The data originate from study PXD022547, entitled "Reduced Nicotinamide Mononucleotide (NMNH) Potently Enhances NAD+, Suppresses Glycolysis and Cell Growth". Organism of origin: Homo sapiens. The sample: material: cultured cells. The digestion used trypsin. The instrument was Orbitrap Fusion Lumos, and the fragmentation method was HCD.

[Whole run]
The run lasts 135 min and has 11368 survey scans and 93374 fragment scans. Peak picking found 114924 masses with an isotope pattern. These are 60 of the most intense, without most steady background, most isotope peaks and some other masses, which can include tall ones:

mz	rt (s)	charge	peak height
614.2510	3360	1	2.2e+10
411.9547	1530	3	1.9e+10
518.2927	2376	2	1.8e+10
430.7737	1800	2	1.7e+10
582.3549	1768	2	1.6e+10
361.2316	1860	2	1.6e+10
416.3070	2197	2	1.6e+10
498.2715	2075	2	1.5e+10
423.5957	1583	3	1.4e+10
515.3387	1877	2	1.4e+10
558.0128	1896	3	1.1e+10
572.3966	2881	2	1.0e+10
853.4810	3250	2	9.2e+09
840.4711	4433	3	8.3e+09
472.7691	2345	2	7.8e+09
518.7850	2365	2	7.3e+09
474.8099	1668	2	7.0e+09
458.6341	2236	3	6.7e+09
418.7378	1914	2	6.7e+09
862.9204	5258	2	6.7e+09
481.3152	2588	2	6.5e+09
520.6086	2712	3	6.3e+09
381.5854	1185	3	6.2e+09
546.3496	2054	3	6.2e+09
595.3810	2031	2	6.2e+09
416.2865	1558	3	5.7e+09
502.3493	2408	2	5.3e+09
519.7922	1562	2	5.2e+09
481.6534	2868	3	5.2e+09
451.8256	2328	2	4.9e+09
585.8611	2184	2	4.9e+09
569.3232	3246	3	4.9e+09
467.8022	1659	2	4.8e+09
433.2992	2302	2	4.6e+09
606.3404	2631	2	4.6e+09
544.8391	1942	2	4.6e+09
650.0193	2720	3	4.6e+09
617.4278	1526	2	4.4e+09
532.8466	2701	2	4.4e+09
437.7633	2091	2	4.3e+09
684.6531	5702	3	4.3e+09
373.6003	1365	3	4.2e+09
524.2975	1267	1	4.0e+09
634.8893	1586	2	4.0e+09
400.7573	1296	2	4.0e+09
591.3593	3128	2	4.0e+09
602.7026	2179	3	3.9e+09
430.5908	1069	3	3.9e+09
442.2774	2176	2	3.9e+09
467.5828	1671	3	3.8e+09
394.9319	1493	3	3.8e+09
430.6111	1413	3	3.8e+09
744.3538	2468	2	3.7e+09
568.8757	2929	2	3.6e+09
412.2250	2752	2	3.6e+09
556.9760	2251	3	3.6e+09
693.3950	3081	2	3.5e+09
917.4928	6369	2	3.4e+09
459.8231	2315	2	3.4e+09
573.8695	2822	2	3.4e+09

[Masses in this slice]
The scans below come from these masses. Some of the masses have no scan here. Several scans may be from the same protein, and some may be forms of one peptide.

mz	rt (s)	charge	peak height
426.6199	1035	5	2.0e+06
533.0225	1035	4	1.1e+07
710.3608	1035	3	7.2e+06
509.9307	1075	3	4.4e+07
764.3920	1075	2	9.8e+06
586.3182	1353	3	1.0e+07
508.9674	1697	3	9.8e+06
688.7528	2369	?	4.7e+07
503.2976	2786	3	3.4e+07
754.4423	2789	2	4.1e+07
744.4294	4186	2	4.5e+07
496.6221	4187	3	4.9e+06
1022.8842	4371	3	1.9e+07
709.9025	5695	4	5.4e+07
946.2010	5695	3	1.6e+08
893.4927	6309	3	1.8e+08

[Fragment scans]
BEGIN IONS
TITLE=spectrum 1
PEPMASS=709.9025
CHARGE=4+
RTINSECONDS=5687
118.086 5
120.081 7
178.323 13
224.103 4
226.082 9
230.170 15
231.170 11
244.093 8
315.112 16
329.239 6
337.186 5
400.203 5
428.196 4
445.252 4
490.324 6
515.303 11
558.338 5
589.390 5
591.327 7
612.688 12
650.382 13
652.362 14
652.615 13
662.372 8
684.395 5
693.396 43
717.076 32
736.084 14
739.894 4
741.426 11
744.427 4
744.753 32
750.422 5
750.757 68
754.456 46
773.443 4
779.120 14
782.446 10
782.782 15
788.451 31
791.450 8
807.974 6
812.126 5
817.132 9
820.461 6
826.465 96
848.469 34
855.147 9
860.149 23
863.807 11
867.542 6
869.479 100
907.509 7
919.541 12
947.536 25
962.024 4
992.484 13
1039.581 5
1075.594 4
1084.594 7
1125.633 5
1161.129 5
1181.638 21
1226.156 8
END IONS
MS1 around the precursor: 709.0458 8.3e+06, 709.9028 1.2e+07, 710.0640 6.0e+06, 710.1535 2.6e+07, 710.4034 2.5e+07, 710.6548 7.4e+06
Rank 1: [TMT6plex]-VGEFSGAN[Deamidated]K[TMT6plex]EK[TMT6plex]LEATINELV [highly likely, 95%]
Protein: Thioredoxin (TXN, P10599)
Identified fragments: {"118.09": "y1", "231.17": "y2", "744.43": "y11 2+", "329.24": "b1", "515.30": "b3", "662.37": "b4", "992.48": "b8", "739.89": "b10 2+", "612.69": "b11 3+", "650.38": "b12 3+", "1039.58": "b13 2+", "693.40": "b13 3+", "717.08": "b14 3+", "1125.63": "b15 2+", "750.76": "b15 3+", "788.45": "b16 3+", "826.47": "b17 3+", "869.48": "b18 3+", "226.08": "NE-H2O internal", "244.09": "NE internal", "120.08": "imm. F", "230.17": "cleaved tag"}

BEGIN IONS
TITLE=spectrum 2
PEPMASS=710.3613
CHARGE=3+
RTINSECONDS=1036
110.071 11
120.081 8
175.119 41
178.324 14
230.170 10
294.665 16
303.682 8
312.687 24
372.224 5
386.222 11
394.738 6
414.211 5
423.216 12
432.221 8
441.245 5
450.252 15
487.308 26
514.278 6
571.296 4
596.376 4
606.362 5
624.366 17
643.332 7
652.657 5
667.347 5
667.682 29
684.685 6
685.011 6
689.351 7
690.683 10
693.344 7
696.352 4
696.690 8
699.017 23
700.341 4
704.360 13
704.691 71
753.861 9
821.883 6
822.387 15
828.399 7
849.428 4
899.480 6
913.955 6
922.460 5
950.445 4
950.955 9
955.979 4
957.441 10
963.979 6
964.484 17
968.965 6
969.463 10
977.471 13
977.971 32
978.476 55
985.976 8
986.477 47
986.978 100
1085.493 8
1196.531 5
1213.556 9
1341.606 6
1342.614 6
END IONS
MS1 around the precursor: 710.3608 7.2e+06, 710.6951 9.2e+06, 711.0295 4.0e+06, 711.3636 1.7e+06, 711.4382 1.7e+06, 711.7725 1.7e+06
Rank 1: EK[TMT6plex]HFQQQEQERQER [almost certain, 98%]
Protein: MAP7 domain-containing protein 1 (MAP7D1, Q3KQU3)
Identified fragments: {"175.12": "y1", "432.22": "y3", "294.67": "y4 2+", "423.22": "y6 2+", "821.88": "y12 2+", "667.35": "y13 3+", "487.31": "b2", "624.37": "b3", "312.69": "b3 2+", "386.22": "b4 2+", "899.48": "b5", "450.25": "b5 2+", "514.28": "b6 2+", "849.43": "b11 2+", "977.97": "b13 2+", "414.21": "y3-H2O", "571.30": "y4-NH3", "700.34": "y5-NH3", "828.40": "y6-NH3", "957.44": "y7-NH3", "1085.49": "y8-NH3", "1213.56": "y9-NH3", "1341.61": "y10-NH3", "606.36": "b3-H2O", "303.68": "b3-H2O 2+", "441.25": "b5-H2O 2+", "968.97": "b13-H2O 2+", "969.46": "b13-NH3 2+", "596.38": "a3", "704.36": "precursor-H2O 3+", "704.69": "precursor-NH3 3+", "110.07": "imm. H", "120.08": "imm. F", "230.17": "cleaved tag", "978.48": "b13 2+ iso1", "1342.61": "y10-NH3 iso1"}

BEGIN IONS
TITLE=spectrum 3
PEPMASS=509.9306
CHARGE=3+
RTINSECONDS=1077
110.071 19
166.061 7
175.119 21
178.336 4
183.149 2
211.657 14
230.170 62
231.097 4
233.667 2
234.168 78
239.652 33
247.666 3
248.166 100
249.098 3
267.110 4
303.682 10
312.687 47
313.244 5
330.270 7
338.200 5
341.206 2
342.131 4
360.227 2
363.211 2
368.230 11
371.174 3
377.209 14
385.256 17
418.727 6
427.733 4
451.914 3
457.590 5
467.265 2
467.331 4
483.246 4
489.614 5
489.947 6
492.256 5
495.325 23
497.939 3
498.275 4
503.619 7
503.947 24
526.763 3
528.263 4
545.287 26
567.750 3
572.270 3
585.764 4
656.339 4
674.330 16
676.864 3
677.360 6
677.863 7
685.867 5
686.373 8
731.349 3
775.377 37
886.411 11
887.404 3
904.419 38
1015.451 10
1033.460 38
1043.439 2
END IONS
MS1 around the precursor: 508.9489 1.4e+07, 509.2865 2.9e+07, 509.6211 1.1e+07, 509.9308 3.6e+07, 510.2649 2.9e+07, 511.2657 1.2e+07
Rank 1: K[TMT6plex]HEETEC[Carbamidomethyl]PLR [more likely than not, 75%]; alternatively [TMT6plex]-KHEETEC[Carbamidomethyl]PLR [less likely, 20%]
Localization is not certain.
Protein: TRAF-type zinc finger domain-containing protein 1 (TRAFD1, O14545)
Identified fragments (best match): {"175.12": "y1", "385.26": "y3", "545.29": "y4", "674.33": "y5", "775.38": "y6", "904.42": "y7", "1033.46": "y8", "585.76": "y9 2+", "495.33": "b2", "248.17": "b2 2+", "312.69": "b3 2+", "377.21": "b4 2+", "427.73": "b5 2+", "492.26": "b6 2+", "572.27": "b7 2+", "368.23": "y3-NH3", "528.26": "y4-NH3", "886.41": "y7-H2O", "1015.45": "y8-H2O", "239.65": "b2-NH3 2+", "303.68": "b3-H2O 2+", "418.73": "b5-H2O 2+", "483.25": "b6-H2O 2+", "330.27": "a1", "467.33": "a2", "231.10": "ET internal", "249.10": "HE-H2O internal", "267.11": "HE internal", "371.17": "C[Carbamidomethyl]PL internal", "110.07": "imm. H", "230.17": "cleaved tag"}

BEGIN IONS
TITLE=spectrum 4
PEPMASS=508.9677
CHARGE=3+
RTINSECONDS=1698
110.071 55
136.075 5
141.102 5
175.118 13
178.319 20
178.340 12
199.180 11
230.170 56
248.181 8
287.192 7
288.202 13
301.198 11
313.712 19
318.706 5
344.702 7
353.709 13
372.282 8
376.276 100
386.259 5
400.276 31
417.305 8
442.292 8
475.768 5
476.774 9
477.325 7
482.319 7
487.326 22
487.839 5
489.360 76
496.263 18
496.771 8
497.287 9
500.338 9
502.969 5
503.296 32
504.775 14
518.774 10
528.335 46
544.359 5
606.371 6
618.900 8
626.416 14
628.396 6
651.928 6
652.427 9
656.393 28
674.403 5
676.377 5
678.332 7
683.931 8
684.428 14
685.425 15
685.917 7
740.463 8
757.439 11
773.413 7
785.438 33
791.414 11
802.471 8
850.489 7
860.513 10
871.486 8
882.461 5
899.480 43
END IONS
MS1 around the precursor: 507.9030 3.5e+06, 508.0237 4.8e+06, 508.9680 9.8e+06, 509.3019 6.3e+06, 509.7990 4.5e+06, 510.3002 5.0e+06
Rank 1: [TMT6plex]-GLQQENHLK[TMT6plex] [almost certain, 99%]
Protein: Ubiquitin-associated and SH3 domain-containing protein B (UBASH3B, Q8TF42)
Identified fragments: {"376.28": "y1", "489.36": "y2", "626.42": "y3", "313.71": "y3 2+", "740.46": "y4", "287.19": "b1", "400.28": "b2", "528.34": "b3", "656.39": "b4", "785.44": "b5", "899.48": "b6", "518.77": "b7 2+", "882.46": "b6-NH3", "372.28": "a2", "500.34": "a3", "628.40": "a4", "757.44": "a5", "871.49": "a6", "502.97": "precursor-H2O 3+", "503.30": "precursor-NH3 3+", "110.07": "imm. H", "230.17": "cleaved tag"}

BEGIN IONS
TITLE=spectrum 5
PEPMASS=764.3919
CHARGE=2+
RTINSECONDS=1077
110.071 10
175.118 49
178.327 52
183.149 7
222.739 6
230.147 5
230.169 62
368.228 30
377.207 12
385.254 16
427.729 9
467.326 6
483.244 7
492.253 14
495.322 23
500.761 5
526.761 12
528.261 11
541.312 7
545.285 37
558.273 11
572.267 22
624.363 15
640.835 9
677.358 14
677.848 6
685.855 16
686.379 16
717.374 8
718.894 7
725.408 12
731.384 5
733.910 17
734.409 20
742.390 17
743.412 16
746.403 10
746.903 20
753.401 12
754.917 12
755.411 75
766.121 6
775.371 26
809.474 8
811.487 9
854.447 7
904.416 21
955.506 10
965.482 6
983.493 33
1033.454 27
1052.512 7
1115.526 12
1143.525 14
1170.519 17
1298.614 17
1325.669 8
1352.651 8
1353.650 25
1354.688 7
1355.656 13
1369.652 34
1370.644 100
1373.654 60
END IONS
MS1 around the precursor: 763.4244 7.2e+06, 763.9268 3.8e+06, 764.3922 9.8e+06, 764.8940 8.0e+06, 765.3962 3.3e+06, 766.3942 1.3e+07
Rank 1: K[TMT6plex]HEETEC[Carbamidomethyl]PLR [about even, 60%]; alternatively [TMT6plex]-KHEETEC[Carbamidomethyl]PLR [less likely, 35%]
Localization is not certain.
Protein: TRAF-type zinc finger domain-containing protein 1 (TRAFD1, O14545)
Identified fragments (best match): {"175.12": "y1", "385.25": "y3", "545.29": "y4", "775.37": "y6", "904.42": "y7", "1033.45": "y8", "1170.52": "y9", "495.32": "b2", "624.36": "b3", "753.40": "b4", "854.45": "b5", "427.73": "b5 2+", "983.49": "b6", "492.25": "b6 2+", "1143.53": "b7", "572.27": "b7 2+", "1353.65": "b9", "368.23": "y3-NH3", "528.26": "y4-NH3", "965.48": "b6-H2O", "483.24": "b6-H2O 2+", "467.33": "a2", "725.41": "a4", "955.51": "a6", "1115.53": "a7", "1325.67": "a9", "110.07": "imm. H", "230.17": "cleaved tag"}

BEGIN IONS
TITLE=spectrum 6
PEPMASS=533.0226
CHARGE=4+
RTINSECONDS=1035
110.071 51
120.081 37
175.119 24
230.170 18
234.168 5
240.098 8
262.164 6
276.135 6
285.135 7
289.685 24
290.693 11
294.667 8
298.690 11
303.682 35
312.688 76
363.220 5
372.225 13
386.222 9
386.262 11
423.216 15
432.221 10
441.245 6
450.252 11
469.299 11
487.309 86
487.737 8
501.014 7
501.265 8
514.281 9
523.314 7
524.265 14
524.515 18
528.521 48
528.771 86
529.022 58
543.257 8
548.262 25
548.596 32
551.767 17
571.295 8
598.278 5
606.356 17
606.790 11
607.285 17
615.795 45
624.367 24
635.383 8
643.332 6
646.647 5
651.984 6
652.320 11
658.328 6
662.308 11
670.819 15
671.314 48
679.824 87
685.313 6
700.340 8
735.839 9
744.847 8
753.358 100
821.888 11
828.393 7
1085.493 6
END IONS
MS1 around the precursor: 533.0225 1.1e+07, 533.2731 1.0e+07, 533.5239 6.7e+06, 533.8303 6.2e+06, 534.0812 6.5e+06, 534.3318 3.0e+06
The same neutral mass as scan 2, in a different charge state and at about the same time. Shared peaks include that scan's b4 2+, b5 2+, b6 2+, y1, y3, y4 2+, y6 2+ and y12 2+.
Rank 1: EK[TMT6plex]HFQQQEQERQER [almost certain, 99%]
Protein: MAP7 domain-containing protein 1 (MAP7D1, Q3KQU3)
Identified fragments: {"175.12": "y1", "432.22": "y3", "294.67": "y4 2+", "423.22": "y6 2+", "487.74": "y7 2+", "551.77": "y8 2+", "615.80": "y9 2+", "679.82": "y10 2+", "753.36": "y11 2+", "821.89": "y12 2+", "548.26": "y12 3+", "487.31": "b2", "624.37": "b3", "312.69": "b3 2+", "386.22": "b4 2+", "450.25": "b5 2+", "514.28": "b6 2+", "652.32": "b13 3+", "571.30": "y4-NH3", "700.34": "y5-NH3", "828.39": "y6-NH3", "1085.49": "y8-NH3", "543.26": "y8-NH3 2+", "606.79": "y9-H2O 2+", "607.29": "y9-NH3 2+", "670.82": "y10-H2O 2+", "671.31": "y10-NH3 2+", "744.85": "y11-NH3 2+", "469.30": "b2-H2O", "606.36": "b3-H2O", "303.68": "b3-H2O 2+", "441.25": "b5-H2O 2+", "528.52": "precursor-H2O 4+", "528.77": "precursor-NH3 4+", "276.14": "FQ internal", "285.14": "HF internal", "110.07": "imm. H", "120.08": "imm. F", "230.17": "cleaved tag", "529.02": "precursor-NH3 4+ iso1", "548.60": "y12 3+ iso1"}

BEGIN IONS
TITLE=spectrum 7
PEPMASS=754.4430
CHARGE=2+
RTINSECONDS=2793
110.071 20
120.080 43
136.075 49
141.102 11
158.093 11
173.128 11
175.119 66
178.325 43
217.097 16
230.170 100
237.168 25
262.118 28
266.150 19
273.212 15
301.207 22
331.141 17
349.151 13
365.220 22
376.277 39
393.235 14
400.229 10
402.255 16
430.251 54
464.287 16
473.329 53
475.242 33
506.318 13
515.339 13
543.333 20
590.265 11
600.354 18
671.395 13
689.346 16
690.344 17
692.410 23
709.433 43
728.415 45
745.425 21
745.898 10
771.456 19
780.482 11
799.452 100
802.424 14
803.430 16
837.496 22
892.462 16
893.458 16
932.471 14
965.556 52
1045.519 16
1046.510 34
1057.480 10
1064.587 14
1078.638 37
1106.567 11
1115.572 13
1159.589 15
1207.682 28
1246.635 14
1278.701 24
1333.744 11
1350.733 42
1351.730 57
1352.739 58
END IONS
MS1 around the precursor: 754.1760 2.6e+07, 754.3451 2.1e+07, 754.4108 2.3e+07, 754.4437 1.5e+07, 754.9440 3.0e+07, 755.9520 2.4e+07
Rank 1: [TMT6plex]-AELGAGAPPAVVAR [almost certain, 99%]
Protein: MAP7 domain-containing protein 1 (MAP7D1, Q3KQU3)
Identified fragments: {"175.12": "y1", "709.43": "y7", "780.48": "y8", "837.50": "y9", "965.56": "y11", "1078.64": "y12", "1207.68": "y13", "301.21": "b1", "430.25": "b2", "543.33": "b3", "600.35": "b4", "671.40": "b5", "728.42": "b6", "799.45": "b7", "1064.59": "b10", "158.09": "y1-NH3", "692.41": "y7-NH3", "273.21": "a1", "402.26": "a2", "771.46": "a7", "266.15": "APP internal", "365.22": "PPAV internal", "464.29": "PPAVV internal", "230.17": "cleaved tag"}

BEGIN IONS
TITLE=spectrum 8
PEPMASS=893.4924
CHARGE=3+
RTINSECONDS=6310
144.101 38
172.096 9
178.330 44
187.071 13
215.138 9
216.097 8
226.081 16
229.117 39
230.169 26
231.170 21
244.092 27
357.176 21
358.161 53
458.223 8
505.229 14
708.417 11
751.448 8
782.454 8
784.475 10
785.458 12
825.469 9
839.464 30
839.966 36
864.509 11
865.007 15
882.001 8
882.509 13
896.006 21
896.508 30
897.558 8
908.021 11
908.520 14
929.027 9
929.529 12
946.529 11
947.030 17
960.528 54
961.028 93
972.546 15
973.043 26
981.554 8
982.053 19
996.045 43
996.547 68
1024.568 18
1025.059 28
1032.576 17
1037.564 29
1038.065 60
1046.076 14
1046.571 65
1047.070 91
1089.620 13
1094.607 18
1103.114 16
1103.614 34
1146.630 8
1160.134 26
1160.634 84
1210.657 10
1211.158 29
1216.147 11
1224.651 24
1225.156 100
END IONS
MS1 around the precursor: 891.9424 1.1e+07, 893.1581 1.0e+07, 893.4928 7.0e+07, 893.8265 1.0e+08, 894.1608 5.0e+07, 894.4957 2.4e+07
Rank 1: unknown

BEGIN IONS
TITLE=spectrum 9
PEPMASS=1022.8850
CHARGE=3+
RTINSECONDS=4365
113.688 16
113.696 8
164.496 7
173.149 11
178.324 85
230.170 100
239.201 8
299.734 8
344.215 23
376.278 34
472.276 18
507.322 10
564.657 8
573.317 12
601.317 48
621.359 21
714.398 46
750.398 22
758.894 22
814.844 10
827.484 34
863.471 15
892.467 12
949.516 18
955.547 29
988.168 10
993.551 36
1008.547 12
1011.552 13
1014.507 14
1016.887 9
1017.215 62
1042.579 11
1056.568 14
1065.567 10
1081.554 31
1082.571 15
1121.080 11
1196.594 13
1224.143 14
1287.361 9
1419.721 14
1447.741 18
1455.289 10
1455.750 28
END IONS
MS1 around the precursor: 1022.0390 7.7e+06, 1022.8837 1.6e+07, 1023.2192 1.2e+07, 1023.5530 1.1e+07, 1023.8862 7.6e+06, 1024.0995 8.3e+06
Rank 1: [TMT6plex]-NQELLQSQLTEK[TMT6plex]DSMIENMK[TMT6plex] [almost certain, 99%]
Protein: General vesicular transport factor p115 (USO1, O60763)
Identified fragments: {"376.28": "y1", "507.32": "y2", "621.36": "y3", "750.40": "y4", "863.47": "y5", "1081.55": "y7", "1196.59": "y8", "892.47": "y11 2+", "1056.57": "y14 2+", "344.22": "b1", "472.28": "b2", "601.32": "b3", "714.40": "b4", "827.48": "b5", "955.55": "b6", "1042.58": "b7", "993.55": "b13 2+", "573.32": "a3", "1016.89": "precursor-H2O 3+", "1017.22": "precursor-NH3 3+", "230.17": "cleaved tag"}

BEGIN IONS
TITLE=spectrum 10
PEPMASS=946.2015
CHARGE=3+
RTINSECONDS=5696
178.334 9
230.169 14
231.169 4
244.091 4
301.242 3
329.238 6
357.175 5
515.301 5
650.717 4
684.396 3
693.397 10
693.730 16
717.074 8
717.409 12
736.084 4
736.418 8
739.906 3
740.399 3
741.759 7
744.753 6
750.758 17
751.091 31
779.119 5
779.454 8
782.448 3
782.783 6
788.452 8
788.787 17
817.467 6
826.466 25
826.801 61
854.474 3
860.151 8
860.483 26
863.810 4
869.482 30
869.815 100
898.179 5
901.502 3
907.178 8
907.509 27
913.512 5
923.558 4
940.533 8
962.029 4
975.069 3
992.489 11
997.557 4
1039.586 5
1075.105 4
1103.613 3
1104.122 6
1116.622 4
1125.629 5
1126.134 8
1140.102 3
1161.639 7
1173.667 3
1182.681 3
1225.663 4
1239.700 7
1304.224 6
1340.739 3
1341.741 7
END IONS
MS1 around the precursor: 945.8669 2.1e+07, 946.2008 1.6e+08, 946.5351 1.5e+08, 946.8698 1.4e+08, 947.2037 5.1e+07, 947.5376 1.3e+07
Same neutral mass as scan 1, in a different charge state and at about the same time. Shared peaks include scan 1's b1, b3, b8, b13 2+, b15 2+ and y2.
Rank 1: [TMT6plex]-VGEFSGAN[Deamidated]K[TMT6plex]EK[TMT6plex]LEATINELV [highly likely, 85%]
Protein: Thioredoxin (TXN, P10599)
Identified fragments: {"231.17": "y2", "1161.64": "y17 2+", "329.24": "b1", "515.30": "b3", "992.49": "b8", "975.07": "b12 2+", "1039.59": "b13 2+", "1075.11": "b14 2+", "1125.63": "b15 2+", "1116.62": "b15-H2O 2+", "1173.67": "b16-NH3 2+", "301.24": "a1", "940.53": "precursor-NH3 3+", "230.17": "cleaved tag", "1126.13": "b15 2+ iso1"}

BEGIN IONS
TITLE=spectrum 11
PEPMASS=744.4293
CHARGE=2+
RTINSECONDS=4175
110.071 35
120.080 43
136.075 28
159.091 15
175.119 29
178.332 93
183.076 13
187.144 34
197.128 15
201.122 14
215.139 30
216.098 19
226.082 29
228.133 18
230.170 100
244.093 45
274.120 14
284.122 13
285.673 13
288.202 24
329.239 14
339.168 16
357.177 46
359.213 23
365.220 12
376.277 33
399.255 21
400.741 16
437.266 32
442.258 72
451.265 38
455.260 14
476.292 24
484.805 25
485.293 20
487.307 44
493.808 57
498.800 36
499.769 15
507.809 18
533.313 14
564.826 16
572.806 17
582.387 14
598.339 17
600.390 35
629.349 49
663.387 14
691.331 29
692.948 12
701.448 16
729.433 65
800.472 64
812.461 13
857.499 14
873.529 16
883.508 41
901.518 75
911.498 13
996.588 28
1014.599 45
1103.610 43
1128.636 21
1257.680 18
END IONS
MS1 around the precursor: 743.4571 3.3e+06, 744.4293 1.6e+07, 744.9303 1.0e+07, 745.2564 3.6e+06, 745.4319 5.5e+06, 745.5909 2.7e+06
Rank 1: EK[TMT6plex]LEATINELV [highly likely, 95%]
Protein: Thioredoxin (TXN, P10599)
Identified fragments: {"487.31": "b2", "600.39": "b3", "729.43": "b4", "800.47": "b5", "400.74": "b5 2+", "901.52": "b6", "451.27": "b6 2+", "1014.60": "b7", "507.81": "b7 2+", "1128.64": "b8", "564.83": "b8 2+", "1257.68": "b9", "629.35": "b9 2+", "582.39": "b3-H2O", "883.51": "b6-H2O", "442.26": "b6-H2O 2+", "996.59": "b7-H2O", "498.80": "b7-H2O 2+", "873.53": "a6", "339.17": "INE-H2O internal", "357.18": "INE internal", "230.17": "cleaved tag"}

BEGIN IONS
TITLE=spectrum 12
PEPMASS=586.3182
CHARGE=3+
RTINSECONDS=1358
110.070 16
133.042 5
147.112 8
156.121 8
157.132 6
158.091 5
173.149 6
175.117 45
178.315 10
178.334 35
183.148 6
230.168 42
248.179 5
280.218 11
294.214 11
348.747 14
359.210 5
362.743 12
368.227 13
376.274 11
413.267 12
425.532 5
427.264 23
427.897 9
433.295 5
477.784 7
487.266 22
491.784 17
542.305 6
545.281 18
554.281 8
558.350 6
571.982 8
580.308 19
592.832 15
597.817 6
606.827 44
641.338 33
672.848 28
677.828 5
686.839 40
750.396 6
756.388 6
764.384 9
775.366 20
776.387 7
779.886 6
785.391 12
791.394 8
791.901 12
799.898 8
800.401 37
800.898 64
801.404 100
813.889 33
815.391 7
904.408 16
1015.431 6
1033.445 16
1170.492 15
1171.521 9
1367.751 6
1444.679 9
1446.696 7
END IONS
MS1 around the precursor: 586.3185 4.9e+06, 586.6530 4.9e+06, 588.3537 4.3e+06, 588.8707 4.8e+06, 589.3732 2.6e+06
Rank 1: [TMT6plex]-K[TMT6plex]HEETEC[Carbamidomethyl]PLR [almost certain, 99%]
Protein: TRAF-type zinc finger domain-containing protein 1 (TRAFD1, O14545)
Identified fragments: {"175.12": "y1", "545.28": "y4", "775.37": "y6", "904.41": "y7", "1033.45": "y8", "294.21": "b1 2+", "362.74": "b2 2+", "427.26": "b3 2+", "491.78": "b4 2+", "542.31": "b5 2+", "606.83": "b6 2+", "686.84": "b7 2+", "791.90": "b9 2+", "158.09": "y1-NH3", "368.23": "y3-NH3", "1015.43": "y8-H2O", "597.82": "b6-H2O 2+", "677.83": "b7-H2O 2+", "580.31": "precursor-H2O 3+", "110.07": "imm. H", "133.04": "imm. C(cam)", "230.17": "cleaved tag"}

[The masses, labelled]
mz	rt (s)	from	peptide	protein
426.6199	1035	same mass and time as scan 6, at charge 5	EK[TMT6plex]HFQQQEQERQER	MAP7D1
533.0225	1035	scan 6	EK[TMT6plex]HFQQQEQERQER	MAP7D1
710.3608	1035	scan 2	EK[TMT6plex]HFQQQEQERQER	MAP7D1
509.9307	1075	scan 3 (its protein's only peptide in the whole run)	K[TMT6plex]HEETEC[Carbamidomethyl]PLR (site uncertain)	TRAFD1 (rests on one peptide)
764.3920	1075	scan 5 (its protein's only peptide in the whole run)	K[TMT6plex]HEETEC[Carbamidomethyl]PLR (site uncertain)	TRAFD1 (rests on one peptide)
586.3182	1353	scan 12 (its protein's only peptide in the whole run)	[TMT6plex]-K[TMT6plex]HEETEC[Carbamidomethyl]PLR	TRAFD1 (rests on one peptide)
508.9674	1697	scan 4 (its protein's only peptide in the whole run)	[TMT6plex]-GLQQENHLK[TMT6plex]	UBASH3B (rests on one peptide)
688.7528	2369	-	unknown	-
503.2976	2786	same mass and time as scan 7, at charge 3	[TMT6plex]-AELGAGAPPAVVAR	MAP7D1
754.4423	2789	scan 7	[TMT6plex]-AELGAGAPPAVVAR	MAP7D1
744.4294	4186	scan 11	EK[TMT6plex]LEATINELV	TXN
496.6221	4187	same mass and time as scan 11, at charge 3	EK[TMT6plex]LEATINELV	TXN
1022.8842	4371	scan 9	[TMT6plex]-NQELLQSQLTEK[TMT6plex]DSMIENMK[TMT6plex]	USO1
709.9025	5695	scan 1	[TMT6plex]-VGEFSGAN[Deamidated]K[TMT6plex]EK[TMT6plex]LEATINELV	TXN
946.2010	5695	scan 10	[TMT6plex]-VGEFSGAN[Deamidated]K[TMT6plex]EK[TMT6plex]LEATINELV	TXN
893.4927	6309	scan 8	unknown	-

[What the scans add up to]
- Scans 1, 10 and 11: 2 peptides of Thioredoxin (TXN, P10599). These scans cover residues 86-105 of its 105 residues.
- Scans 2, 6 and 7: 2 peptides of MAP7 domain-containing protein 1 (MAP7D1, Q3KQU3). These scans cover residues 7-20 and 695-708 of its 841 residues.